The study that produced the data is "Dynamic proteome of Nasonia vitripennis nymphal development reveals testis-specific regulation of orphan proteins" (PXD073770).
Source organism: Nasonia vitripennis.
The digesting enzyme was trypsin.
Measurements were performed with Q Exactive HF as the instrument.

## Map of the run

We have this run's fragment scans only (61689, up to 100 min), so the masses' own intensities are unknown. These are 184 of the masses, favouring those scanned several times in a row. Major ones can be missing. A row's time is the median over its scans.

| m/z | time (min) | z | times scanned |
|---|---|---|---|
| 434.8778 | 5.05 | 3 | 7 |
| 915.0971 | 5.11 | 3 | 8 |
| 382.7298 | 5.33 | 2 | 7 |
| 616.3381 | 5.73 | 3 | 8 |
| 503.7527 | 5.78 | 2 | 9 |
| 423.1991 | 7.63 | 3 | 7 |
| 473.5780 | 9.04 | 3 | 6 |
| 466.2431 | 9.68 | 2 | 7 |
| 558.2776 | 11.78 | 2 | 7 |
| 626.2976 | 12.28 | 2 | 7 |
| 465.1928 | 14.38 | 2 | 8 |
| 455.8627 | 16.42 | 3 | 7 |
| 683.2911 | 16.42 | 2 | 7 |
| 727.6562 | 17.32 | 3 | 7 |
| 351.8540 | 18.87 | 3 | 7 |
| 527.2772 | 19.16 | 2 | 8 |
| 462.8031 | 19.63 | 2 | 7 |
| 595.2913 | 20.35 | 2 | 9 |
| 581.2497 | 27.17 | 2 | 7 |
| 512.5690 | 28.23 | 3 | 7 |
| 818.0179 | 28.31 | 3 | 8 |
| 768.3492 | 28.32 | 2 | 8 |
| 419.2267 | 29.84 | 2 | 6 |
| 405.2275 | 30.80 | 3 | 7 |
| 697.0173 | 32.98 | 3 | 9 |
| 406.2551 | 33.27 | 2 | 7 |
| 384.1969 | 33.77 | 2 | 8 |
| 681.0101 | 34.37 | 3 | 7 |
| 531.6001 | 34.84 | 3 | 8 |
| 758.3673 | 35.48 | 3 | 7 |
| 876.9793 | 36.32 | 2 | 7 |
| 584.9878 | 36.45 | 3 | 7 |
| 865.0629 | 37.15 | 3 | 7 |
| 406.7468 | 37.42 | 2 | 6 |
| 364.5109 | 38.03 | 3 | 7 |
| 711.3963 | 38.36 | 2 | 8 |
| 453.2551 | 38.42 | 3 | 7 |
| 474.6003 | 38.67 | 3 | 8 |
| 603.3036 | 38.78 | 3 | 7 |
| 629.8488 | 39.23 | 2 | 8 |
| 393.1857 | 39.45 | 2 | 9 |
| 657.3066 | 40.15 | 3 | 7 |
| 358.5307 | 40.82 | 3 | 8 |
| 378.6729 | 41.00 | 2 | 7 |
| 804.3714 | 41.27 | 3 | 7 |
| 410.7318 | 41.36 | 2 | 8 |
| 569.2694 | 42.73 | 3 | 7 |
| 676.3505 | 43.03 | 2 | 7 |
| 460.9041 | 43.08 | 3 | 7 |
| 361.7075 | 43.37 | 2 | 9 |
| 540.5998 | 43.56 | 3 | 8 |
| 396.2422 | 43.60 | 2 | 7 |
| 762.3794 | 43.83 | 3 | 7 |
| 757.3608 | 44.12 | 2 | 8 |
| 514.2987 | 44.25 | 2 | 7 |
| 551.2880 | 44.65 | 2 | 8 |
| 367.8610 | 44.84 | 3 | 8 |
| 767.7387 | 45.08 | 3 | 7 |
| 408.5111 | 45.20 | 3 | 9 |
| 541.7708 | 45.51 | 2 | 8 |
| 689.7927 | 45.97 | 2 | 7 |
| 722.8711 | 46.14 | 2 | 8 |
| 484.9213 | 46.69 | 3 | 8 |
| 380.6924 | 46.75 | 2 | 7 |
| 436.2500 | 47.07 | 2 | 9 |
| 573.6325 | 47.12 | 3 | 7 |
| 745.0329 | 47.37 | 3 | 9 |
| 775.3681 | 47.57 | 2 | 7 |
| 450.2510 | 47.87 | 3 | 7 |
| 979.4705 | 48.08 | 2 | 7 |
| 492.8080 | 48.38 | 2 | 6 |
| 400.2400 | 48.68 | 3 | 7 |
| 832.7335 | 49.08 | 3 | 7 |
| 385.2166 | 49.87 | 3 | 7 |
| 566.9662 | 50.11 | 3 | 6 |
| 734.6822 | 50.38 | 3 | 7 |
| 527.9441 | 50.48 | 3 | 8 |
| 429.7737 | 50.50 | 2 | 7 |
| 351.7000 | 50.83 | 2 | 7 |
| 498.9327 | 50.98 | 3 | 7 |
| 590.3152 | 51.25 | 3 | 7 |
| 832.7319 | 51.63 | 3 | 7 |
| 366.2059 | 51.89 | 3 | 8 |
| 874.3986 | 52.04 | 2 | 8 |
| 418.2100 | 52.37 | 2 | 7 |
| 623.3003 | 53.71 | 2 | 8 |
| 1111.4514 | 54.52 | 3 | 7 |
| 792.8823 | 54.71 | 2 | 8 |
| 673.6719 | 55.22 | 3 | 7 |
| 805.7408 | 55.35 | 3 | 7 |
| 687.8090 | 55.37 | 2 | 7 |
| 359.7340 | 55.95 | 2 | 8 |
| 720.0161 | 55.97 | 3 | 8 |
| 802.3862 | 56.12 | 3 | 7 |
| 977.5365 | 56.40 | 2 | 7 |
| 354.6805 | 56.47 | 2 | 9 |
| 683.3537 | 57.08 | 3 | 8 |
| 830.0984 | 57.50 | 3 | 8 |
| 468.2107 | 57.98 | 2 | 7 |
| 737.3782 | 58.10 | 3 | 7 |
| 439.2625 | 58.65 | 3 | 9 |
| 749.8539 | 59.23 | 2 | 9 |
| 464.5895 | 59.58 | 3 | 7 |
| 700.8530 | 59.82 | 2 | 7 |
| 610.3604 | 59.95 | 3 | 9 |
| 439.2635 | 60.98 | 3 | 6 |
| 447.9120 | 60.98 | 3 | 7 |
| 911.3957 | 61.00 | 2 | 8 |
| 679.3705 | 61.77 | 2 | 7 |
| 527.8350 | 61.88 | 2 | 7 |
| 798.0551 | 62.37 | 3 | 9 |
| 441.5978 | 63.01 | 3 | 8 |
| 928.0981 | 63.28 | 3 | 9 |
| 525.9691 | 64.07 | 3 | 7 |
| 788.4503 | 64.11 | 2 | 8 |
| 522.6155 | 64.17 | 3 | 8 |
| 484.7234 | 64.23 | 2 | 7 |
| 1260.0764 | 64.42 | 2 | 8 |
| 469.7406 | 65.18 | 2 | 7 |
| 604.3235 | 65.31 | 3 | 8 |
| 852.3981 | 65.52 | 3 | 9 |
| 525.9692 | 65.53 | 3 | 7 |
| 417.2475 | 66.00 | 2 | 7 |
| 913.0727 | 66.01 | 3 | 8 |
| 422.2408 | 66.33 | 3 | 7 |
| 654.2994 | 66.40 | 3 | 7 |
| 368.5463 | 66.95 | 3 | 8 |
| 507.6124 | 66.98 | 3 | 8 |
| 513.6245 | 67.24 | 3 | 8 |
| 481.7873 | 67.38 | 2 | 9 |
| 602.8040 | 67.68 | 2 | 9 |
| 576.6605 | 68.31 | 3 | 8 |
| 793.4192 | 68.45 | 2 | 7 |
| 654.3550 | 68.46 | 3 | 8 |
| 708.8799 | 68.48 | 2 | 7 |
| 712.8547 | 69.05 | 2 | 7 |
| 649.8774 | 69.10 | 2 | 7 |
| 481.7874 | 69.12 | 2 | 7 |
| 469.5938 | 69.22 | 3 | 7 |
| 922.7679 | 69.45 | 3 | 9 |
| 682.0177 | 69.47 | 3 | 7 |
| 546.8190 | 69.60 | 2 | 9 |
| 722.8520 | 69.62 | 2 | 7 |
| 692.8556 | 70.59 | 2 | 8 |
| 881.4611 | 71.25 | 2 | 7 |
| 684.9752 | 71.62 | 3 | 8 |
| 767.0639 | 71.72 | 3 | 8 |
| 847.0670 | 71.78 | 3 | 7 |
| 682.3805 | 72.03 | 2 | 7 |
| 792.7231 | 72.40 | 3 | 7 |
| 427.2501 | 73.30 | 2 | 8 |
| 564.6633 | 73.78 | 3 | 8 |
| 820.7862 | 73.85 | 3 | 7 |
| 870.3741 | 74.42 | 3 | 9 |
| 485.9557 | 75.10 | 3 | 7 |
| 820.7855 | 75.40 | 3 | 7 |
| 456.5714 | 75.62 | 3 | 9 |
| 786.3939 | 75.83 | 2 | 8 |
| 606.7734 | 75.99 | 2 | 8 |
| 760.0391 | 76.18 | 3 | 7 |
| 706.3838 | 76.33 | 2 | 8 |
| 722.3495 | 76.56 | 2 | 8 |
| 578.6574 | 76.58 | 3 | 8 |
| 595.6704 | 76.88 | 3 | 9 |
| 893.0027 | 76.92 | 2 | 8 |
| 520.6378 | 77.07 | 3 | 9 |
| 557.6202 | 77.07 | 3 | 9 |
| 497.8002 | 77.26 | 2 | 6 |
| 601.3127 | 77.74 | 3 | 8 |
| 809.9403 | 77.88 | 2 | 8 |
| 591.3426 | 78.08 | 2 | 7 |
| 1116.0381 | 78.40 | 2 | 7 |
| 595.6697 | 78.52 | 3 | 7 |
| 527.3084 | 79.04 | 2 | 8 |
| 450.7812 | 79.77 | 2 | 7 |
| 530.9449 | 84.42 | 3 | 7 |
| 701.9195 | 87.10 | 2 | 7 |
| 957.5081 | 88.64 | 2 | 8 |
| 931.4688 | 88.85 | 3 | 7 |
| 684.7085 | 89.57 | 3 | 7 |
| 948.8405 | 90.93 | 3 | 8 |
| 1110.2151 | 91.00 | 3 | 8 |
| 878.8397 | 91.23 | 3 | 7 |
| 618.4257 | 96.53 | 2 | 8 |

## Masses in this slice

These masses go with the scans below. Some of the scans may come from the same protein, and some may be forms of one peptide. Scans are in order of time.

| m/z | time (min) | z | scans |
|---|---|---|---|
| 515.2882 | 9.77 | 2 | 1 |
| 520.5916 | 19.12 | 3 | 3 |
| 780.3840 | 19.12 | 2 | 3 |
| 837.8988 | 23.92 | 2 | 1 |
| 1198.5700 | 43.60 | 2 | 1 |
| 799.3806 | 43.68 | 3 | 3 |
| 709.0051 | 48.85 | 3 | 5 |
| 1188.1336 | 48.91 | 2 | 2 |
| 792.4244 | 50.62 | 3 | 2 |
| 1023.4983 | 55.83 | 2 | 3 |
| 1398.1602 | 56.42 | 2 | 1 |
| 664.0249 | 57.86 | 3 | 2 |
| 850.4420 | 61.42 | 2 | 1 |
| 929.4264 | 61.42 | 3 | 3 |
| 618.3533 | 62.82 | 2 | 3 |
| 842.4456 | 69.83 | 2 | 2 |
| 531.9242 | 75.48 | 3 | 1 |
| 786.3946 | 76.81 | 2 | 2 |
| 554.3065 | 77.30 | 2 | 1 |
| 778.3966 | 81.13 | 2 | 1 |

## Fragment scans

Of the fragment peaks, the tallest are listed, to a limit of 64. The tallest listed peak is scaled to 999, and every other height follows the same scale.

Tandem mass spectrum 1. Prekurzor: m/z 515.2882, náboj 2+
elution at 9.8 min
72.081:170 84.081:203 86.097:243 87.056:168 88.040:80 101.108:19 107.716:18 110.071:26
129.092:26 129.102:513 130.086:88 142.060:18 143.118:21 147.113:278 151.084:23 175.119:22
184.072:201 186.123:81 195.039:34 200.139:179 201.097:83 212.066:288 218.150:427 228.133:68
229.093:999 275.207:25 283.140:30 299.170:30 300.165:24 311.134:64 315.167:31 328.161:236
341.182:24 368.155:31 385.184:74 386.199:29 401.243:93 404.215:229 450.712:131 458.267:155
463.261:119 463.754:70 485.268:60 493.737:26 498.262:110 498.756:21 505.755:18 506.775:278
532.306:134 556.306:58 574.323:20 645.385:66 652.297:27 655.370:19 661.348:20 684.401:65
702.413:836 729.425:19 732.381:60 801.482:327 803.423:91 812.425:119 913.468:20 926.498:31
Peaks accounted for: y1 at 147.113; y2 at 218.150; y4 at 404.215; y5 at 532.306; y7 at 702.413; y8 at 801.482; y8 2+ at 401.243; y9 2+ at 458.267; b2 at 229.093; b3 at 328.161; b4 at 385.184; b5 at 498.262; b8 at 812.425; y1-H2O at 129.102; y1-NH3 at 130.086; y2-H2O at 200.139; y4-H2O at 386.199; y7-H2O at 684.401; b2-NH3 at 212.066; b3-NH3 at 311.134; b4-NH3 at 368.155; a1 at 87.056; a2 at 201.097; a3 at 300.165; precursor-NH3 2+ at 506.775; int KG at 186.123; int KGE at 315.167; Imm-V at 72.081; Imm-K-NH3 at 84.081; Imm-L/I at 86.097; Imm-K at 101.108
ID: NNVGIKGEAK
Match probability: 0.99
Protein: Apolipophorins (100120378, A0A7M7G5E8)
Likely co-fragmented peptide: NLAASSPDKK, charge 2, m/z 515.78; its peaks: b2 at 228.133; y2 at 275.207; b3 at 299.170; y5 at 574.323; y6 at 661.348; y8 at 803.423

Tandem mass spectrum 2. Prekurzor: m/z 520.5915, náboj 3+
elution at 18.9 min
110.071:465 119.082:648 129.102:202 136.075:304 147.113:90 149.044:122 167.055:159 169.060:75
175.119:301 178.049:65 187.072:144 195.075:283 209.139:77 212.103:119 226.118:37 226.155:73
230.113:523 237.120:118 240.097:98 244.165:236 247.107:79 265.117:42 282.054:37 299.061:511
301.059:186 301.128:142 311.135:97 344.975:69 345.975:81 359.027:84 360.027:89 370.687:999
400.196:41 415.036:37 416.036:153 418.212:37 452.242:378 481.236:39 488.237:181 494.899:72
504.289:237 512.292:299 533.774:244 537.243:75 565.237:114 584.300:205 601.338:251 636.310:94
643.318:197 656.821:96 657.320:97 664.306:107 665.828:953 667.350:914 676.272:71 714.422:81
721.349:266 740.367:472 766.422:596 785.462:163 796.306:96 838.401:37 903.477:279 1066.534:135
Peaks accounted for: y1 at 175.119; y4 at 504.289; y5 at 667.350; y6 at 766.422; y7 at 903.477; y7 2+ at 452.242; y8 at 1066.534; y8 2+ at 533.774; y9 2+ at 584.300; y10 2+ at 665.828; b2 at 230.113; y10-H2O 2+ at 656.821; y10-NH3 2+ at 657.320; y11-NH3 2+ at 721.349; b2-H2O at 212.103; int YT-H2O at 247.107; int YT at 265.117; int YH at 301.128; int YHV at 400.196; int YTYH at 565.237; Imm-H at 110.071; Imm-Y at 136.075
ID: TQYTYHVYSNKR
Match probability: 0.99
Protein: Apolipophorins (100120378, A0A7M7G5E8)

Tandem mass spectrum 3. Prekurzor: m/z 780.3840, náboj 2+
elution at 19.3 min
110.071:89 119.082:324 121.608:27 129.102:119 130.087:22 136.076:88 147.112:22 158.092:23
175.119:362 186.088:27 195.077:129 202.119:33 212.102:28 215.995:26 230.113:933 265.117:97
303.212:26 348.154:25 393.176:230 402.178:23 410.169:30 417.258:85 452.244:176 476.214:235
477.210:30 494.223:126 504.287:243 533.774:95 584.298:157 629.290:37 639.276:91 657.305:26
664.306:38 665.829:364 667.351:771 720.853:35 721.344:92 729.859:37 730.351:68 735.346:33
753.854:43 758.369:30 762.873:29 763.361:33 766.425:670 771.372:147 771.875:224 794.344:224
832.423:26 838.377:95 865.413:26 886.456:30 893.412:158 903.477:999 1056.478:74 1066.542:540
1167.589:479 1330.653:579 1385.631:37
The same neutral mass as scan 2, at another charge and at about the same time. Recurring here: scan 2's y5, y6, y7, y7 2+, y8, y8 2+, y9 2+ and y10 2+.
Peaks accounted for: y1 at 175.119; y2 at 303.212; y3 at 417.258; y4 at 504.287; y5 at 667.351; y6 at 766.425; y7 at 903.477; y7 2+ at 452.244; y8 at 1066.542; y8 2+ at 533.774; y9 at 1167.589; y9 2+ at 584.298; y10 at 1330.653; y10 2+ at 665.829; y11 2+ at 729.859; b2 at 230.113; b3 at 393.176; b4 at 494.223; b6 at 794.344; b7 at 893.412; b8 at 1056.478; y1-NH3 at 158.092; y7-NH3 at 886.456; y11-H2O 2+ at 720.853; y11-NH3 2+ at 721.344; b2-H2O at 212.102; b4-H2O at 476.214; b5-H2O at 639.276; a2 at 202.119; a7 at 865.413; precursor-H2O 2+ at 771.372; precursor-NH3 2+ at 771.875; int YT at 265.117; int TYH at 402.178; Imm-H at 110.071; Imm-Y at 136.076
ID: TQYTYHVYSNKR
Match probability: 0.99
Protein: Apolipophorins (100120378, A0A7M7G5E8)

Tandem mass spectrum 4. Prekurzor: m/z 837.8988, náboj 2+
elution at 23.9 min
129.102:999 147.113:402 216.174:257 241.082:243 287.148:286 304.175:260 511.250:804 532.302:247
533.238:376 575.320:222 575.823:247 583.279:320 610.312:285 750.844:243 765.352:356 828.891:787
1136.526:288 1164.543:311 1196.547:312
Peaks accounted for: y1 at 147.113; y4 at 511.250; y5 at 610.312; b6 at 765.352; b8 2+ at 533.238; b9 at 1164.543; y1-H2O at 129.102; precursor-H2O 2+ at 828.891
ID: DRTQYTYHVYSNK
Match probability: 0.90
Protein: Apolipophorins (100120378, A0A7M7G5E8)

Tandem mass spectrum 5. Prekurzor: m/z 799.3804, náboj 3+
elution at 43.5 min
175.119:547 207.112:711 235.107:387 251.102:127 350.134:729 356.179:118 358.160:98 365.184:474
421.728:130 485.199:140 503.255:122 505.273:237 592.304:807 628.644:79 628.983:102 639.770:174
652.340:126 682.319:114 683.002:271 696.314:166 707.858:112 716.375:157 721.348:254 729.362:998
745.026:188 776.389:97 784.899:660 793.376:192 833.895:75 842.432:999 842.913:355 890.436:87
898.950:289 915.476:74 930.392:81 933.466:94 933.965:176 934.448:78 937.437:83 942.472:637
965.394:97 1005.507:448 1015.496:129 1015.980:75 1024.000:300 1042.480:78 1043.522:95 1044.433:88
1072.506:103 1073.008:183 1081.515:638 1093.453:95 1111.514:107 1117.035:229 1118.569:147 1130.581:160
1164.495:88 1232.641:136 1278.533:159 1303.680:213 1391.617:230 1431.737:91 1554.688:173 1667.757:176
Peaks accounted for: y1 at 175.119; y4 at 505.273; y5 at 592.304; y6 at 729.362; y6 2+ at 365.184; y7 2+ at 421.728; y8 at 1005.507; y8 2+ at 503.255; y10 at 1232.641; y11 at 1303.680; y11 2+ at 652.340; y12 at 1431.737; y12 2+ at 716.375; y13 2+ at 784.899; y15 2+ at 898.950; y16 2+ at 942.472; y17 2+ at 1024.000; y17 3+ at 683.002; y18 2+ at 1081.515; y18 3+ at 721.348; y19 2+ at 1117.035; y19 3+ at 745.026; b2 at 235.107; b3 at 350.134; b8 at 965.394; b9 at 1093.453; b10 at 1164.495; b11 at 1278.533; b11 2+ at 639.770; b12 at 1391.617; b12 2+ at 696.314; b13 at 1554.688; b14 at 1667.757; b19 2+ at 1111.514; y6-H2O 2+ at 356.179; y12-NH3 2+ at 707.858; y13-NH3 2+ at 776.389; y14-NH3 2+ at 833.895; y15-NH3 2+ at 890.436; y16-H2O 2+ at 933.466; y16-NH3 2+ at 933.965; y17-NH3 2+ at 1015.496; y18-H2O 2+ at 1072.506; y18-NH3 2+ at 1073.008; b16-H2O 2+ at 937.437; a2 at 207.112; precursor-H2O 3+ at 793.376; int YS at 251.102
ID: YADYSLDHQANLYLHSSKDR
Match probability: 0.99
Protein: Apolipophorins (100120378, A0A7M7G5E8)

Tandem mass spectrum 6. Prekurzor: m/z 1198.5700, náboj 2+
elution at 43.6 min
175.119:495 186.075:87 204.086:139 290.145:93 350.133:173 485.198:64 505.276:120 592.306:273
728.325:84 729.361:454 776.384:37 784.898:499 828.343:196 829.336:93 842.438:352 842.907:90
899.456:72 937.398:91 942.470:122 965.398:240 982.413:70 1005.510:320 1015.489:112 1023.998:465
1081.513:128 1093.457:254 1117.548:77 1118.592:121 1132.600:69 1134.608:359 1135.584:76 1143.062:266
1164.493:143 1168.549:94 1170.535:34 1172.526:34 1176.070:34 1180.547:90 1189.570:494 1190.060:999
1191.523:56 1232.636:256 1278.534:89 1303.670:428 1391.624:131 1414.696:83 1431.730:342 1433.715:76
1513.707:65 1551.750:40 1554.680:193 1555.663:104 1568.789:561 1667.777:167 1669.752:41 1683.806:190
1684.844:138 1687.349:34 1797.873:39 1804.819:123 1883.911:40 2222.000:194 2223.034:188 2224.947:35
The same neutral mass as scan 5, at another charge and at about the same time. Shared peaks include that scan's y8, y10, y11, y12, y13 2+, y16 2+, y17 2+ and y18 2+.
Peaks accounted for: y1 at 175.119; y2 at 290.145; y4 at 505.276; y5 at 592.306; y6 at 729.361; y7 at 842.438; y8 at 1005.510; y9 at 1118.592; y10 at 1232.636; y11 at 1303.670; y12 at 1431.730; y13 at 1568.789; y13 2+ at 784.898; y14 at 1683.806; y16 2+ at 942.470; y17 2+ at 1023.998; y18 2+ at 1081.513; b3 at 350.133; b7 at 828.343; b8 at 965.398; b9 at 1093.457; b10 at 1164.493; b11 at 1278.534; b12 at 1391.624; b13 at 1554.680; b14 at 1667.777; b15 at 1804.819; b19 at 2222.000; y12-NH3 at 1414.696; y13-NH3 at 1551.750; y13-NH3 2+ at 776.384; y17-NH3 2+ at 1015.489; a8 at 937.398; precursor-NH3 2+ at 1190.060
ID: YADYSLDHQANLYLHSSKDR
Match probability: 0.99
Protein: Apolipophorins (100120378, A0A7M7G5E8)

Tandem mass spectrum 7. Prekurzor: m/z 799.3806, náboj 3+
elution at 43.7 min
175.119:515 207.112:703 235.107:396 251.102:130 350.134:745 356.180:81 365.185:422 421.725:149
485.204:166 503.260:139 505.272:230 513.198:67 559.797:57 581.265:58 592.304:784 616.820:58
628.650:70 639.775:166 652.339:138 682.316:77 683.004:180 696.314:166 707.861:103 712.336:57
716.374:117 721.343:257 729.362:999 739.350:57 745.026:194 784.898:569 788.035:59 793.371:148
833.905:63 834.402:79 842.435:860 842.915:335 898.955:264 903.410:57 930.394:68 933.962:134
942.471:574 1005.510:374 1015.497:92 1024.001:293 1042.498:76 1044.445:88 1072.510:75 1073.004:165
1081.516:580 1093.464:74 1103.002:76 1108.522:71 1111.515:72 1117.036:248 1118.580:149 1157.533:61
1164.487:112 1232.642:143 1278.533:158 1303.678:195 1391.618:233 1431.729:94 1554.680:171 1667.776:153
Same precursor as scan 5 and at about the same time. Recurring here: scan 5's y15 2+, y16 2+, y17 2+, y17 3+, y18 2+, y18 3+, y19 2+ and y19 3+.
Peaks accounted for: y1 at 175.119; y4 at 505.272; y5 at 592.304; y6 at 729.362; y6 2+ at 365.185; y7 2+ at 421.725; y8 at 1005.510; y8 2+ at 503.260; y9 at 1118.580; y9 2+ at 559.797; y10 at 1232.642; y10 2+ at 616.820; y11 at 1303.678; y11 2+ at 652.339; y12 at 1431.729; y12 2+ at 716.374; y13 2+ at 784.898; y15 2+ at 898.955; y16 2+ at 942.471; y17 2+ at 1024.001; y17 3+ at 683.004; y18 2+ at 1081.516; y18 3+ at 721.343; y19 2+ at 1117.036; y19 3+ at 745.026; b2 at 235.107; b3 at 350.134; b4 at 513.198; b9 at 1093.464; b10 at 1164.487; b11 at 1278.533; b11 2+ at 639.775; b12 at 1391.618; b12 2+ at 696.314; b13 at 1554.680; b14 at 1667.776; b19 2+ at 1111.515; y6-NH3 at 712.336; y6-H2O 2+ at 356.180; y12-NH3 2+ at 707.861; y14-NH3 2+ at 833.905; y16-NH3 2+ at 933.962; y17-NH3 2+ at 1015.497; y18-H2O 2+ at 1072.510; y18-NH3 2+ at 1073.004; y19-NH3 2+ at 1108.522; b19-NH3 2+ at 1103.002; a2 at 207.112; a4 at 485.204; precursor-H2O 3+ at 793.371; int YS at 251.102; y14-NH3 2+ isotope at 834.402
ID: YADYSLDHQANLYLHSSKDR
Match probability: 0.99
Protein: Apolipophorins (100120378, A0A7M7G5E8)

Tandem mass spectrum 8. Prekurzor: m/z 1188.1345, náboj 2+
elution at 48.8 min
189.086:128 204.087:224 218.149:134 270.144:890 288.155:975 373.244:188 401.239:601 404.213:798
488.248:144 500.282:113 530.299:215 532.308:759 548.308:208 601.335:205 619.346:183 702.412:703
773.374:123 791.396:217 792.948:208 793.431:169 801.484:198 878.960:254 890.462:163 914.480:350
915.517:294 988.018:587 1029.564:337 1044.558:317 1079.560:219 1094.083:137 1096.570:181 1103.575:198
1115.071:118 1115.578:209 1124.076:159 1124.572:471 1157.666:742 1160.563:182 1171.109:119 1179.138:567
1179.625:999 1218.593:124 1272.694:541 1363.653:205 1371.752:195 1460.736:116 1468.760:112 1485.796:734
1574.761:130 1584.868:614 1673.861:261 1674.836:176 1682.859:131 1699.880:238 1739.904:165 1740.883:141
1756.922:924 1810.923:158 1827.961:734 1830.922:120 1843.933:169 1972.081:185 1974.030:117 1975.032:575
Relative to scan 1, the neutral mass is about 1345.69 Da heavier. Recurring here: scan 1's y2, y4, y5, y7 and y8. Moved by the same mass: scan 1's b2 to 1574.761 (b15 here), b3 to 1673.861 (b16 here), b5 to 1843.933 (b18 here).
Peaks accounted for: y2 at 218.149; y4 at 404.213; y5 at 532.308; y7 at 702.412; y8 at 801.484; y9 at 915.517; y10 at 1029.564; y11 at 1157.666; y12 at 1272.694; y13 at 1371.752; y14 at 1485.796; y15 at 1584.868; y15 2+ at 792.948; y16 at 1699.880; y17 at 1756.922; y17 2+ at 878.960; y18 at 1827.961; y18 2+ at 914.480; y19 at 1975.032; y19 2+ at 988.018; y20 2+ at 1044.558; y21 2+ at 1094.083; b2 at 189.086; b3 at 288.155; b4 at 401.239; b5 at 548.308; b6 at 619.346; b8 at 791.396; b9 at 890.462; b11 at 1103.575; b12 at 1218.593; b14 at 1460.736; b15 at 1574.761; b16 at 1673.861; b18 at 1843.933; b19 at 1972.081; b21 2+ at 1079.560; b22 2+ at 1115.071; y14-NH3 at 1468.760; y16-NH3 at 1682.859; y17-NH3 at 1739.904; y18-NH3 at 1810.923; b3-H2O at 270.144; b5-H2O at 530.299; b6-H2O at 601.335; b8-H2O at 773.374; a4 at 373.244; precursor-H2O 2+ at 1179.138; precursor-NH3 2+ at 1179.625; b22 2+ isotope at 1115.578
ID: TSVIFAGDVNVDKNNVGIKGEAK
Match probability: 0.99
Protein: Apolipophorins (100120378, A0A7M7G5E8)

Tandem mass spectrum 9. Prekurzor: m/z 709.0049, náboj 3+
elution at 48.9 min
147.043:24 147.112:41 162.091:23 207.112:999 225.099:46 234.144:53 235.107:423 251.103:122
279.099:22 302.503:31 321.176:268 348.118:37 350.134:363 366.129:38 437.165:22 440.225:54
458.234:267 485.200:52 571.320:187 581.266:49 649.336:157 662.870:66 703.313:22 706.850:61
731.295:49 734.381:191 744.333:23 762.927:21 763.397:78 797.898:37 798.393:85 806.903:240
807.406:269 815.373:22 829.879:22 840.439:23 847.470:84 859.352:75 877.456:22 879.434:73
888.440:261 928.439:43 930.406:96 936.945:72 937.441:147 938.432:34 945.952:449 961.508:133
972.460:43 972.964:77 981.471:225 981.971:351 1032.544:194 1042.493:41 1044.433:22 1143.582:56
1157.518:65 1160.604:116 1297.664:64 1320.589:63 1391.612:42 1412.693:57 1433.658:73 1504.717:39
Compared with scan 5, this peptide measures about 271.13 Da lighter. Shared peaks include that scan's b2, b3 and b12. Shifted by that mass: scan 5's y4 to 234.144 (y2 here), y5 to 321.176 (y3 here), y6 to 458.234 (y4 here), y8 to 734.381 (y6 here), y10 to 961.508 (y8 here).
Peaks accounted for: y1 at 147.112; y2 at 234.144; y3 at 321.176; y4 at 458.234; y5 at 571.320; y6 at 734.381; y7 at 847.470; y8 at 961.508; y9 at 1032.544; y10 at 1160.604; y11 at 1297.664; y11 2+ at 649.336; y12 at 1412.693; y12 2+ at 706.850; y13 2+ at 763.397; y14 2+ at 806.903; y15 2+ at 888.440; y16 2+ at 945.952; y17 2+ at 981.471; b2 at 235.107; b3 at 350.134; b12 at 1391.612; y4-H2O at 440.225; y10-NH3 at 1143.582; y14-H2O 2+ at 797.898; y14-NH3 2+ at 798.393; y15-H2O 2+ at 879.434; y16-H2O 2+ at 936.945; y17-H2O 2+ at 972.460; y17-NH3 2+ at 972.964; a2 at 207.112; int HS at 225.099; int YS at 251.103; int DY at 279.099; int DYS-H2O at 348.118; int DYS at 366.129; int ADYS at 437.165; y14 2+ isotope at 807.406; y16-H2O 2+ isotope at 937.441; y17 2+ isotope at 981.971
ID: YADYSLDHQANLYLHSSK
Match probability: 0.99
Protein: Apolipophorins (100120378, A0A7M7G5E8)

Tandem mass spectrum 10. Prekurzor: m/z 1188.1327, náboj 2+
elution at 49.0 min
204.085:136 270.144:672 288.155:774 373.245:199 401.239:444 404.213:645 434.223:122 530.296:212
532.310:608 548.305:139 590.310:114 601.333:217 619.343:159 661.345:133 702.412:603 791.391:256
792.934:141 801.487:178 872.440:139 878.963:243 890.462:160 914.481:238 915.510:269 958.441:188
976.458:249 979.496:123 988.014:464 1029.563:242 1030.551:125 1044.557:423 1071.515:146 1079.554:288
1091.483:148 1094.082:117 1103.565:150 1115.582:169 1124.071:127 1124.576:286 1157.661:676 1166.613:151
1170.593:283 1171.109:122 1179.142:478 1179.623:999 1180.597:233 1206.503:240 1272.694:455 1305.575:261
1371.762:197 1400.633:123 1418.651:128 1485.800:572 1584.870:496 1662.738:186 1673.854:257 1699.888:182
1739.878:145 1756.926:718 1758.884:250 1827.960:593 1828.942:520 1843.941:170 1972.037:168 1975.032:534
The same precursor as scan 8 and at about the same time. The peaks in common include scan 8's y17, y17 2+, y18, y18 2+, y19, y19 2+, y20 2+ and y21 2+.
Peaks accounted for: y4 at 404.213; y5 at 532.310; y7 at 702.412; y8 at 801.487; y9 at 915.510; y10 at 1029.563; y11 at 1157.661; y12 at 1272.694; y13 at 1371.762; y14 at 1485.800; y15 at 1584.870; y15 2+ at 792.934; y16 at 1699.888; y17 at 1756.926; y17 2+ at 878.963; y18 at 1827.960; y18 2+ at 914.481; y19 at 1975.032; y19 2+ at 988.014; y20 2+ at 1044.557; y21 2+ at 1094.082; b3 at 288.155; b4 at 401.239; b5 at 548.305; b6 at 619.343; b8 at 791.391; b9 at 890.462; b11 at 1103.565; b16 at 1673.854; b18 at 1843.941; b19 at 1972.037; b21 2+ at 1079.554; y17-NH3 at 1739.878; y19-NH3 2+ at 979.496; b3-H2O at 270.144; b5-H2O at 530.296; b6-H2O at 601.333; b9-H2O at 872.440; a4 at 373.245; precursor-H2O 2+ at 1179.142; precursor-NH3 2+ at 1179.623
ID: TSVIFAGDVNVDKNNVGIKGEAK
Match probability: 0.99
Protein: Apolipophorins (100120378, A0A7M7G5E8)

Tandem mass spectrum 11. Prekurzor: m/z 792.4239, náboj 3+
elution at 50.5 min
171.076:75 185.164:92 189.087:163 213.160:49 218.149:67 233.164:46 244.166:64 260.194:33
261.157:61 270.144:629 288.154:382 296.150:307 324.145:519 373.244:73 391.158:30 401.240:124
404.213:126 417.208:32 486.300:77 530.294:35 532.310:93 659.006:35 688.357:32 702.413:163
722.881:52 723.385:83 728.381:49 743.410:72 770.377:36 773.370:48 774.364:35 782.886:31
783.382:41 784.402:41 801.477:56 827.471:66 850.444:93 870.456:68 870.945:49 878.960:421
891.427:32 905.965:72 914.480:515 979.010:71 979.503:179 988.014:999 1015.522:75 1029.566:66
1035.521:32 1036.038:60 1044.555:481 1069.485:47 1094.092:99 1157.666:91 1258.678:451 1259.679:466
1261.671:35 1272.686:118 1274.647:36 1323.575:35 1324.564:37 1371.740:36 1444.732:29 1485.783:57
Same neutral mass as scan 10, in a different charge state, but 2 min later. Shared peaks include scan 10's y11, y12, y14, y17 2+, y18 2+, y19 2+, y20 2+ and y21 2+.
Peaks accounted for: y2 at 218.149; y4 at 404.213; y5 at 532.310; y7 at 702.413; y8 at 801.477; y10 at 1029.566; y11 at 1157.666; y12 at 1272.686; y14 at 1485.783; y14 2+ at 743.410; y16 2+ at 850.444; y17 2+ at 878.960; y18 2+ at 914.480; y19 2+ at 988.014; y20 2+ at 1044.555; y21 2+ at 1094.092; b2 at 189.087; b3 at 288.154; b4 at 401.240; y17-NH3 2+ at 870.456; y18-NH3 2+ at 905.965; y19-H2O 2+ at 979.010; y19-NH3 2+ at 979.503; y20-NH3 2+ at 1036.038; b2-H2O at 171.076; b3-H2O at 270.144; b5-H2O at 530.294; a4 at 373.244; int VI-CO at 185.164; int VI at 213.160; int IF-CO at 233.164; int IF at 261.157; int FAGD at 391.158
ID: TSVIFAGDVNVDKNNVGIKGEAK
Match probability: 0.99
Protein: Apolipophorins (100120378, A0A7M7G5E8)

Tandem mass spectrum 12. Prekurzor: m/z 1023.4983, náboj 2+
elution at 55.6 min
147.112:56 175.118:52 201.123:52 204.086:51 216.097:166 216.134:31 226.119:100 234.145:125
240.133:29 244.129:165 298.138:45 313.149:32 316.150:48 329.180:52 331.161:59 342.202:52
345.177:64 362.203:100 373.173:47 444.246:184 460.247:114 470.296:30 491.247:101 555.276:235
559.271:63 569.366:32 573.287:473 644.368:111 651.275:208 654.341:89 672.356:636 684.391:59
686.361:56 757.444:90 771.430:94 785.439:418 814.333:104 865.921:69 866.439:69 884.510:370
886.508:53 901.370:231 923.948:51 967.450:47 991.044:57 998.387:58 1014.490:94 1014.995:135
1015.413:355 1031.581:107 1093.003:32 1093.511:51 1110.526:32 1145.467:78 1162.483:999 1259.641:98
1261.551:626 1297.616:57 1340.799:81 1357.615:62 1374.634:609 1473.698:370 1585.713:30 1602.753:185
Peaks accounted for: y1 at 147.112; y2 at 234.145; y3 at 362.203; y4 at 491.247; y5 at 651.275; y6 at 814.333; y7 at 901.370; y8 at 1015.413; y9 at 1162.483; y10 at 1261.551; y11 at 1374.634; y12 at 1473.698; y13 at 1602.753; y14 2+ at 865.921; b2 at 201.123; b3 at 316.150; b4 at 444.246; b5 at 573.287; b6 at 672.356; b7 at 785.439; b8 at 884.510; b9 at 1031.581; y2-H2O at 216.134; y3-NH3 at 345.177; y8-NH3 at 998.387; y11-NH3 at 1357.615; y13-NH3 at 1585.713; b3-H2O at 298.138; b5-H2O at 555.276; b6-H2O at 654.341; a7 at 757.444; precursor-H2O 2+ at 1014.490; int QS at 216.097; int DK at 244.129; int SDK-H2O at 313.149; int SDK at 331.161; int EVL at 342.202; int DKE at 373.173; int KEVL at 470.296; precursor-H2O 2+ isotope at 1014.995
ID: LSDKEVLVFNSYC(cam)EQSK
Match probability: 0.99
Protein: Apolipophorins (100120378, A0A7M7G5E8)

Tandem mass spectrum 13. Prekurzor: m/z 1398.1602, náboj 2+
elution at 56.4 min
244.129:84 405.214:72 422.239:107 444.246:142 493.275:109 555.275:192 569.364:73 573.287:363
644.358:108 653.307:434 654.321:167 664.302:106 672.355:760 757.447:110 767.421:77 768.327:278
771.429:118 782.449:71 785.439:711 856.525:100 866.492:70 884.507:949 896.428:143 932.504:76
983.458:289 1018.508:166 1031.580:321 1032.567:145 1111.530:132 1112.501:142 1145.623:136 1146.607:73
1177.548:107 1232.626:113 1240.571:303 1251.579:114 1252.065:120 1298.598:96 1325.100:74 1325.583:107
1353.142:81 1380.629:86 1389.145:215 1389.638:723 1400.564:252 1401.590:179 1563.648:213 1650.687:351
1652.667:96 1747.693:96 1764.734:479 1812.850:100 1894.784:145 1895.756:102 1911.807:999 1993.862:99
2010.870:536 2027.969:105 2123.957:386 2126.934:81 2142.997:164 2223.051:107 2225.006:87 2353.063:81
Compared with scan 12, the neutral mass is about 749.32 Da heavier. The peaks in common include scan 12's b4, b5, b6, b7, b8 and b9. Shifted by that mass: that scan's y1 to 896.428 (y7 here), y2 to 983.458 (y8 here), y3 to 1111.530 (y9 here), y4 to 1240.571 (y10 here), y6 to 1563.648 (y12 here).
Peaks accounted for: y3 at 422.239; y4 at 493.275; y5 at 653.307; y6 at 768.327; y7 at 896.428; y8 at 983.458; y9 at 1111.530; y10 at 1240.571; y12 at 1563.648; y13 at 1650.687; y14 at 1764.734; y15 at 1911.807; y16 at 2010.870; y17 at 2123.957; y18 at 2223.051; b4 at 444.246; b5 at 573.287; b6 at 672.355; b7 at 785.439; b8 at 884.507; b9 at 1031.580; b10 at 1145.623; b15 at 1812.850; b17 at 2027.969; b18 at 2142.997; b21 2+ at 1251.579; b22 2+ at 1325.100; y3-NH3 at 405.214; y14-NH3 at 1747.693; y15-NH3 at 1894.784; y16-NH3 at 1993.862; b5-H2O at 555.275; b7-H2O at 767.421; b8-H2O at 866.492; a6 at 644.358; a7 at 757.447; precursor-H2O 2+ at 1389.145; precursor-NH3 2+ at 1389.638; int DK at 244.129
ID: LSDKEVLVFNSYC(cam)EQSKDC(cam)AQFK
Match probability: 0.99
Protein: Apolipophorins (100120378, A0A7M7G5E8)

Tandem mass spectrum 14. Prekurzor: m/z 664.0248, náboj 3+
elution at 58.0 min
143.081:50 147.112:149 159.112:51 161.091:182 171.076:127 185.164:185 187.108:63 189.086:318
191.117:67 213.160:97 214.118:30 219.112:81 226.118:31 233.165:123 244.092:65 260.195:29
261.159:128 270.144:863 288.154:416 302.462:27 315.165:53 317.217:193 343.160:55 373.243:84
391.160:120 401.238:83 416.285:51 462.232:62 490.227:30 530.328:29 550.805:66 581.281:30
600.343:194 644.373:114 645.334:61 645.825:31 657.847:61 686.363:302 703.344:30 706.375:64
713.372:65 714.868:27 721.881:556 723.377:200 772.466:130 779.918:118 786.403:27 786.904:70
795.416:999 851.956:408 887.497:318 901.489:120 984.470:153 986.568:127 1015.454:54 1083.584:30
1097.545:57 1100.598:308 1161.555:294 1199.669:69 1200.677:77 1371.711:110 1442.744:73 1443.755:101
Against scan 11, this peptide measures about 385.20 Da lighter. The peaks in common include that scan's b2, b3 and b4. Shifted by that mass: that scan's y5 to 147.112 (y1 here), y7 to 317.217 (y3 here), y8 to 416.285 (y4 here), y10 to 644.373 (y6 here), y11 to 772.466 (y7 here).
Peaks accounted for: y1 at 147.112; y2 at 260.195; y3 at 317.217; y3 2+ at 159.112; y4 at 416.285; y5 at 530.328; y6 at 644.373; y7 at 772.466; y8 at 887.497; y9 at 986.568; y10 at 1100.598; y10 2+ at 550.805; y11 at 1199.669; y11 2+ at 600.343; y12 2+ at 657.847; y13 at 1371.711; y13 2+ at 686.363; y14 at 1442.744; y14 2+ at 721.881; y15 2+ at 795.416; y16 2+ at 851.956; y17 2+ at 901.489; b2 at 189.086; b3 at 288.154; b4 at 401.238; y10-NH3 at 1083.584; y14-NH3 2+ at 713.372; y15-H2O 2+ at 786.403; y15-NH3 2+ at 786.904; b2-H2O at 171.076; b3-H2O at 270.144; a2 at 161.091; a4 at 373.243; int VI-CO at 185.164; int SV at 187.108; int FA-CO at 191.117; int VI at 213.160; int VN at 214.118; int FA at 219.112; int IF-CO at 233.165; int AGD at 244.092; int IF at 261.159; int AGDV at 343.160; int FAGD at 391.160; y11 isotope at 1200.677; y14 isotope at 1443.755
ID: TSVIFAGDVNVDKNNVGIK
Match probability: 0.99
Protein: Apolipophorins (100120378, A0A7M7G5E8)

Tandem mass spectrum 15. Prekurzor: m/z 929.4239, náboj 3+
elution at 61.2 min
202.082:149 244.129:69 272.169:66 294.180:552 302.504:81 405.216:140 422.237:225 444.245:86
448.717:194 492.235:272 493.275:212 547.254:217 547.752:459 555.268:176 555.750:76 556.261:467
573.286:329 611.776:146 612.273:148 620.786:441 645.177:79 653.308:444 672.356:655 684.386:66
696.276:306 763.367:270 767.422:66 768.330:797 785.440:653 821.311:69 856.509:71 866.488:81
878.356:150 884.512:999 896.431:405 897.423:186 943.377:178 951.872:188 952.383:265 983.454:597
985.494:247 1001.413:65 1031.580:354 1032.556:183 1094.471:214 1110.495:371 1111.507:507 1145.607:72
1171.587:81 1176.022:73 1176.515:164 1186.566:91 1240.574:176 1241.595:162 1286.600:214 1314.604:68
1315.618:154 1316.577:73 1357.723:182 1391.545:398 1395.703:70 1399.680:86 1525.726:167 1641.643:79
Against scan 13, the neutral mass is about 9.06 Da lighter. Shared peaks include scan 13's y3, y4, y5, y6, y7, y8, y9 and y10. Moved by the same mass: that scan's y13 to 1641.643.
Peaks accounted for: y2 at 294.180; y3 at 422.237; y4 at 493.275; y5 at 653.308; y6 at 768.330; y7 at 896.431; y7 2+ at 448.717; y8 at 983.454; y8 2+ at 492.235; y9 at 1111.507; y9 2+ at 556.261; y10 at 1240.574; y10 2+ at 620.786; y11 at 1391.545; y11 2+ at 696.276; y13 at 1641.643; y14 2+ at 878.356; y15 2+ at 951.872; y16 2+ at 1001.413; b4 at 444.245; b5 at 573.286; b6 at 672.356; b7 at 785.440; b8 at 884.512; b9 at 1031.580; b10 at 1145.607; b12 at 1395.703; y3-NH3 at 405.216; y9-H2O 2+ at 547.254; y9-NH3 2+ at 547.752; y10-H2O 2+ at 611.776; y10-NH3 2+ at 612.273; y15-NH3 2+ at 943.377; b5-H2O at 555.268; b7-H2O at 767.422; b8-H2O at 866.488; a8 at 856.509; int NS at 202.082; int DK at 244.129
ID: LSDKEVLVFNSYC(triox)EQSKDC(cam)AQFK
Match probability: 0.90
Protein: Apolipophorins (100120378, A0A7M7G5E8)

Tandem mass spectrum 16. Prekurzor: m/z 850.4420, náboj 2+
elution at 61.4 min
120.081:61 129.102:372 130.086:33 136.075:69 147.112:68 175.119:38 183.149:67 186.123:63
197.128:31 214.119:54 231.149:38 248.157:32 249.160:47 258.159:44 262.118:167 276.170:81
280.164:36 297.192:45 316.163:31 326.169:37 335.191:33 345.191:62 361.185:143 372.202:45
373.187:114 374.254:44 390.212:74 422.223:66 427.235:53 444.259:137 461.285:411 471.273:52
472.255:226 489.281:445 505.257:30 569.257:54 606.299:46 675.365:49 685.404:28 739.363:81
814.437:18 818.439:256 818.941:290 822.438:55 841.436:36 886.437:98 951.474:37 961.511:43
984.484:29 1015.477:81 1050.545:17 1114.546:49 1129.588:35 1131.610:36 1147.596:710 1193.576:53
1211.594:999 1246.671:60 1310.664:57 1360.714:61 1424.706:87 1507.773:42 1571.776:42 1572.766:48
Peaks accounted for: y1 at 147.112; y2 at 248.157; y3 at 335.191; y4 at 422.223; y5 at 569.257; y7 at 739.363; y8 at 886.437; y9 at 1015.477; y10 at 1114.546; y11 at 1211.594; y11 2+ at 606.299; y12 at 1310.664; y13 at 1424.706; y14 at 1571.776; b2 at 276.170; b3 at 390.212; b4 at 489.281; b6 at 685.404; b7 at 814.437; b8 at 961.511; b10 at 1131.610; y1-H2O at 129.102; y1-NH3 at 130.086; y5-CH4SO at 505.257; y7-CH4SO at 675.365; y7-H2O 2+ at 361.185; y8-CH4SO at 822.438; y9-CH4SO at 951.474; y10-CH4SO at 1050.545; y11-CH4SO at 1147.596; y11-H2O at 1193.576; y12-CH4SO at 1246.671; y13-CH4SO at 1360.714; y14-CH4SO at 1507.773; b2-H2O at 258.159; b3-H2O at 372.202; b3-NH3 at 373.187; b4-H2O at 471.273; b4-NH3 at 472.255; a4 at 461.285; precursor-CH4SO 2+ at 818.439; precursor-H2O 2+ at 841.436; int NV-CO at 186.123; int VP at 197.128; int NV at 214.119; int FN at 262.118; int PVE at 326.169; Imm-F at 120.081; precursor-CH4SO 2+ isotope at 818.941
ID: KFNVPVEFGLM(ox)SSTK
Match probability: 0.99
Protein: Apolipophorins (100120378, A0A7M7G5E8)

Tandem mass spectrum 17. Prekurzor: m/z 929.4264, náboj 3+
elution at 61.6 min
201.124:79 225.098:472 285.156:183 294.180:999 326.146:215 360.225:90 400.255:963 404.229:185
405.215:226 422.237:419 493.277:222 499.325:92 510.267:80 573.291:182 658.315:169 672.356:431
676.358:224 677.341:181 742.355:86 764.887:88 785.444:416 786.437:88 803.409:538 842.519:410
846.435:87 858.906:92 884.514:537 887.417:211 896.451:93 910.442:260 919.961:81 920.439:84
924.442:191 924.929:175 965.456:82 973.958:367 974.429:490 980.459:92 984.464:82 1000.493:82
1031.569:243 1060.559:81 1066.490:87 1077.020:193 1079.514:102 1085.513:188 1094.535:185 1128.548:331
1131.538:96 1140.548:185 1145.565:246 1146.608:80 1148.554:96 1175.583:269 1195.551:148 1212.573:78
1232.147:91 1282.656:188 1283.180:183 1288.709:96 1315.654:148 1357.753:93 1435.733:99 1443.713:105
Peaks accounted for: y2 at 294.180; y3 at 422.237; y4 at 493.277; y8 at 974.429; b2 at 201.124; b5 at 573.291; b6 at 672.356; b7 at 785.444; b8 at 884.514; b9 at 1031.569; y3-H2O at 404.229; y3-NH3 at 405.215
ID: LSDKEVLVFNSYC(cam)EQSKDC(triox)AQFK
Match probability: 0.35
Alternative assignments: another sequence or form - 0.65
Protein: Apolipophorins (100120378, A0A7M7G5E8), if the peptide is right

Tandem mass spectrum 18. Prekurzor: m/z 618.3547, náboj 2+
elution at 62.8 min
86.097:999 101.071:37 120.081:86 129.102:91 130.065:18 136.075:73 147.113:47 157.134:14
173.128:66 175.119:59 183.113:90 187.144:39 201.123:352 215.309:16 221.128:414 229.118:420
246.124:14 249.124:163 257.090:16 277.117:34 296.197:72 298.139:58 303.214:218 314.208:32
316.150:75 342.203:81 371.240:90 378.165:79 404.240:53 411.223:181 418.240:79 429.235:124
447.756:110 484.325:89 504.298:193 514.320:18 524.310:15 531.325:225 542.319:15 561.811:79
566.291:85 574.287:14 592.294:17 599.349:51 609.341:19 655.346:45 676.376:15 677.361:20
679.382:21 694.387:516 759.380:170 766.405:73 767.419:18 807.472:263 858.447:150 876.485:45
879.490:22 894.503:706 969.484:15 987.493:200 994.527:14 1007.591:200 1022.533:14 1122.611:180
Peaks accounted for: y1 at 147.113; y2 at 303.214; y3 at 418.240; y4 at 531.325; y5 at 694.387; y6 at 807.472; y6 2+ at 404.240; y7 at 894.503; y7 2+ at 447.756; y8 at 1007.591; y8 2+ at 504.298; y9 at 1122.611; y9 2+ at 561.811; b2 at 229.118; b3 at 342.203; b4 at 429.235; b5 at 542.319; y1-H2O at 129.102; y5-H2O at 676.376; y5-NH3 at 677.361; b4-H2O at 411.223; b5-H2O at 524.310; a2 at 201.123; a3 at 314.208; a5 at 514.320; int DIS-H2O at 298.139; int DIS at 316.150; Imm-L/I at 86.097; Imm-Y at 136.075
ID: IDISLYLDRK
Match probability: 0.99
Protein: Apolipophorins (100120378, A0A7M7G5E8)

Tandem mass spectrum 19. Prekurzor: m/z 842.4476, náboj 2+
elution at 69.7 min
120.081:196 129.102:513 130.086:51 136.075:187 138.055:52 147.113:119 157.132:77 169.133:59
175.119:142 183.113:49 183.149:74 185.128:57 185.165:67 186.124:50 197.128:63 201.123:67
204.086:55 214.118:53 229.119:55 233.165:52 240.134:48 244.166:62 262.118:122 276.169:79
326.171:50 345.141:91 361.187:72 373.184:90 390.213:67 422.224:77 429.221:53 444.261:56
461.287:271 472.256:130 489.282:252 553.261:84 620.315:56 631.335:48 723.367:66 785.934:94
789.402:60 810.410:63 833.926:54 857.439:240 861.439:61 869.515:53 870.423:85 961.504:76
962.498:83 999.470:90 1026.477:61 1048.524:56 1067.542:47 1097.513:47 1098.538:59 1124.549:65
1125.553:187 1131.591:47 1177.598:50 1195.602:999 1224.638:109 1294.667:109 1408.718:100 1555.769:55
Compared with scan 16, this peptide measures about 15.99 Da lighter. Recurring here: that scan's b2, b3, b4, b8, b10, y1 and y4. Moved by the same mass: that scan's y5 to 553.261, y7 to 723.367, y9 to 999.470, y10 to 1098.538, y11 to 1195.602.
Peaks accounted for: y1 at 147.113; y4 at 422.224; y5 at 553.261; y7 at 723.367; y8 at 870.423; y9 at 999.470; y10 at 1098.538; y11 at 1195.602; y12 at 1294.667; y13 at 1408.718; y14 at 1555.769; b2 at 276.169; b3 at 390.213; b4 at 489.282; b8 at 961.504; b10 at 1131.591; y1-H2O at 129.102; y1-NH3 at 130.086; y11-H2O at 1177.598; b3-NH3 at 373.184; b4-NH3 at 472.256; a4 at 461.287; precursor-NH3 2+ at 833.926; int VP-CO at 169.133; int NV-CO at 186.124; int VP at 197.128; int VE-CO at 201.123; int NV at 214.118; int VE at 229.119; int FN at 262.118; int PVE at 326.171; int FNV at 361.187; Imm-F at 120.081
ID: KFNVPVEFGLMSSTK
Match probability: 0.90
Protein: Apolipophorins (100120378, A0A7M7G5E8)

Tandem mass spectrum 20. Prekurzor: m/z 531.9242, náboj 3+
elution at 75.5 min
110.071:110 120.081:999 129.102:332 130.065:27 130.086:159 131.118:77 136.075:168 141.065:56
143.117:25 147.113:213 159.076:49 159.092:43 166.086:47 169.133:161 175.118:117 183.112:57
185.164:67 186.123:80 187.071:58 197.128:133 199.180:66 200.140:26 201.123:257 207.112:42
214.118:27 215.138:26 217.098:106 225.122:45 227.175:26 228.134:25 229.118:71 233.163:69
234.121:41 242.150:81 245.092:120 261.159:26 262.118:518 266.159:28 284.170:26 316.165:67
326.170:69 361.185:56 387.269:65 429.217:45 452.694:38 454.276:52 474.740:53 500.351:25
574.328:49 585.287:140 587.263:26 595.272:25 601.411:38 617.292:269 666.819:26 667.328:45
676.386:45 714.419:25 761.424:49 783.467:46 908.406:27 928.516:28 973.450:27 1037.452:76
Peaks accounted for: y1 at 147.113; y9 at 1037.452; y11 2+ at 617.292; y12 2+ at 666.819; b2 at 262.118; b3 at 361.185; y1-H2O at 129.102; y1-NH3 at 130.086; y3-H2O 2+ at 159.092; y9-CH4SO at 973.450; b2-NH3 at 245.092; a2 at 234.121; int VP-CO at 169.133; int NV-CO at 186.123; int VP at 197.128; int NV at 214.118; Imm-F at 120.081
ID: FNVPVEFGLM(ox)SSTK with a sodium ion in place of a proton (+21.982 Da); the site is not settled
Match probability: 0.40
Alternative assignments: another sequence or form - 0.60
Protein: Apolipophorins (100120378, A0A7M7G5E8), if the peptide is right

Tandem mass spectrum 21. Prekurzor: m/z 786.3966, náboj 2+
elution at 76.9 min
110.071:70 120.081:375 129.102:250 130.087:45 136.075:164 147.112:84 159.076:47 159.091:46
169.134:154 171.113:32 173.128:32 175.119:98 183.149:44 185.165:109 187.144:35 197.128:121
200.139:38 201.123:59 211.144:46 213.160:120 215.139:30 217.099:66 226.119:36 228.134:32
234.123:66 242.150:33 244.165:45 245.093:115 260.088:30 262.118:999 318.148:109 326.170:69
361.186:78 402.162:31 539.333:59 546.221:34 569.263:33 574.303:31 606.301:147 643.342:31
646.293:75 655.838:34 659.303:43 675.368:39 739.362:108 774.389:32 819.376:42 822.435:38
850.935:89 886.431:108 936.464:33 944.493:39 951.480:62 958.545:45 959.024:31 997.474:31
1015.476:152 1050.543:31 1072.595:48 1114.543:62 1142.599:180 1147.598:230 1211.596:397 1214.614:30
Compared with scan 16, this peptide measures about 128.09 Da lighter. Shared peaks include that scan's y1, y5, y7, y8, y9, y10, y11 and y11 2+. Moved by the same mass: that scan's b3 to 262.118 (b2 here), b4 to 361.186 (b3 here).
Peaks accounted for: y1 at 147.112; y5 at 569.263; y7 at 739.362; y8 at 886.431; y9 at 1015.476; y10 at 1114.543; y11 at 1211.596; y11 2+ at 606.301; y12 2+ at 655.838; b2 at 262.118; b3 at 361.186; y1-H2O at 129.102; y1-NH3 at 130.087; y7-CH4SO at 675.368; y8-CH4SO at 822.435; y9-CH4SO at 951.480; y10-CH4SO at 1050.543; y11-CH4SO at 1147.598; y11-CH4SO 2+ at 574.303; b2-NH3 at 245.093; a2 at 234.123; int VP-CO at 169.134; int GL at 171.113; int VP at 197.128; int GLM(ox) at 318.148; int PVE at 326.170; int PVEFGL at 643.342; Imm-F at 120.081
ID: FNVPVEFGLM(ox)SSTK
Match probability: 0.90
Protein: Apolipophorins (100120378, A0A7M7G5E8)

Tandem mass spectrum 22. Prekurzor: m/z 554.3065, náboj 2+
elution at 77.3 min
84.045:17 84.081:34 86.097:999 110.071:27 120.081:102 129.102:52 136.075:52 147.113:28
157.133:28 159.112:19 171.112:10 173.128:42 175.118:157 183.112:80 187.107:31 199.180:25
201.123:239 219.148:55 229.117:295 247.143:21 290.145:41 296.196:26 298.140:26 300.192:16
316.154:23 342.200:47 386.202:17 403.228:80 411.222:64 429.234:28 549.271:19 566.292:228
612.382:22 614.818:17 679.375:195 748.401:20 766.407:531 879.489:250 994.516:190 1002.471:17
Against scan 18, the neutral mass is about 128.10 Da lighter. The peaks in common include scan 18's b2, b3 and b4. Shifted by that mass: scan 18's y2 to 175.118 (y1 here), y3 to 290.145 (y2 here), y4 to 403.228 (y3 here), y5 to 566.292 (y4 here), y6 to 679.375 (y5 here).
Peaks accounted for: y1 at 175.118; y2 at 290.145; y3 at 403.228; y4 at 566.292; y5 at 679.375; y6 at 766.407; y7 at 879.489; y8 at 994.516; b2 at 229.117; b3 at 342.200; b4 at 429.234; y3-NH3 at 386.202; y6-H2O at 748.401; b4-H2O at 411.222; a2 at 201.123; Imm-L/I at 86.097; Imm-Y at 136.075
ID: IDISLYLDR
Match probability: 0.99
Protein: Apolipophorins (100120378, A0A7M7G5E8)

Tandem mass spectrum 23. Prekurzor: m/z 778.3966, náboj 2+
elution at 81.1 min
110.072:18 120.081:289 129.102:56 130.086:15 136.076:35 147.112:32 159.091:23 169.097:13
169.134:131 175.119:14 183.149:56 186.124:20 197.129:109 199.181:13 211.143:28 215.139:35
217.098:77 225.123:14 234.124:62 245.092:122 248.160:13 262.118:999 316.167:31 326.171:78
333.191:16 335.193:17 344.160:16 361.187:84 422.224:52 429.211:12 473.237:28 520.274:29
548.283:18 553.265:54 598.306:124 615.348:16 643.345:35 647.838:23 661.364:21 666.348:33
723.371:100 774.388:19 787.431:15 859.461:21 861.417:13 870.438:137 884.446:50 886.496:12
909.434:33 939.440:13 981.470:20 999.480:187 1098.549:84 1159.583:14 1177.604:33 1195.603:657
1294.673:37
Against scan 21, the neutral mass is about 16.00 Da lighter. Shared peaks include that scan's b2, b3 and y1. Moved by the same mass: that scan's y5 to 553.265, y7 to 723.371, y8 to 870.438, y9 to 999.480, y10 to 1098.549.
Peaks accounted for: y1 at 147.112; y2 at 248.160; y3 at 335.193; y4 at 422.224; y5 at 553.265; y6 at 666.348; y7 at 723.371; y8 at 870.438; y9 at 999.480; y10 at 1098.549; y11 at 1195.603; y11 2+ at 598.306; y12 at 1294.673; y12 2+ at 647.838; b2 at 262.118; b3 at 361.187; y1-H2O at 129.102; y1-NH3 at 130.086; y9-H2O at 981.470; b2-NH3 at 245.092; b3-NH3 at 344.160; a2 at 234.124; a3 at 333.191; int VP-CO at 169.134; int VP at 197.129; int PVE at 326.171; int PVEF at 473.237; int PVEFGL at 643.345; Imm-F at 120.081
ID: FNVPVEFGLMSSTK
Match probability: 0.99
Protein: Apolipophorins (100120378, A0A7M7G5E8)

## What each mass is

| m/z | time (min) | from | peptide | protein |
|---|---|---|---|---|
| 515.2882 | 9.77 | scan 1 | NNVGIKGEAK | Apolipophorins (A0A7M7G5E8) |
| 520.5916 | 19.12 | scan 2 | TQYTYHVYSNKR | Apolipophorins (A0A7M7G5E8) |
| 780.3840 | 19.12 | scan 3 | TQYTYHVYSNKR | Apolipophorins (A0A7M7G5E8) |
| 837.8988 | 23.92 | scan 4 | DRTQYTYHVYSNK | Apolipophorins (A0A7M7G5E8) |
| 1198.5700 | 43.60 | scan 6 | YADYSLDHQANLYLHSSKDR | Apolipophorins (A0A7M7G5E8) |
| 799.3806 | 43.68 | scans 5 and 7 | YADYSLDHQANLYLHSSKDR | Apolipophorins (A0A7M7G5E8) |
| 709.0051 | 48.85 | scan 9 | YADYSLDHQANLYLHSSK | Apolipophorins (A0A7M7G5E8) |
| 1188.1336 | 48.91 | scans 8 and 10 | TSVIFAGDVNVDKNNVGIKGEAK | Apolipophorins (A0A7M7G5E8) |
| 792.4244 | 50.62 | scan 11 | TSVIFAGDVNVDKNNVGIKGEAK | Apolipophorins (A0A7M7G5E8) |
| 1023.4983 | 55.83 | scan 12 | LSDKEVLVFNSYC(cam)EQSK | Apolipophorins (A0A7M7G5E8) |
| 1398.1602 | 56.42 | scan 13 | LSDKEVLVFNSYC(cam)EQSKDC(cam)AQFK | Apolipophorins (A0A7M7G5E8) |
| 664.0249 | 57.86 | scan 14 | TSVIFAGDVNVDKNNVGIK | Apolipophorins (A0A7M7G5E8) |
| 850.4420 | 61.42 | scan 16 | KFNVPVEFGLM(ox)SSTK | Apolipophorins (A0A7M7G5E8) |
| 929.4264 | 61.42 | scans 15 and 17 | LSDKEVLVFNSYC(triox)EQSKDC(cam)AQFK | Apolipophorins (A0A7M7G5E8) |
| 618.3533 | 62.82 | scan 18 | IDISLYLDRK | Apolipophorins (A0A7M7G5E8) |
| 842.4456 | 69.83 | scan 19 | KFNVPVEFGLMSSTK | Apolipophorins (A0A7M7G5E8) |
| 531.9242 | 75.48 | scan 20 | FNVPVEFGLM(ox)SSTK plus a sodium ion in place of a proton (+21.982 Da), site not determined (only a guess) | Apolipophorins (A0A7M7G5E8), if the peptide is right |
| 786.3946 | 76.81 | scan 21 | FNVPVEFGLM(ox)SSTK | Apolipophorins (A0A7M7G5E8) |
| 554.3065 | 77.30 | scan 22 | IDISLYLDR | Apolipophorins (A0A7M7G5E8) |
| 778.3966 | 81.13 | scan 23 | FNVPVEFGLMSSTK | Apolipophorins (A0A7M7G5E8) |

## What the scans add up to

- Scans 1, 2, 3, 4, 5, 6, 7, 8, 9, 10, 11, 12, 13, 14, 15, 16, 18, 19, 21, 22 and 23: 13 peptides of Apolipophorins (100120378, A0A7M7G5E8). These scans cover residues 2053-2075, 2100-2146, 2178-2187 and 2194-2216 of its 3385 residues. Scans 17 and 20 may belong here too.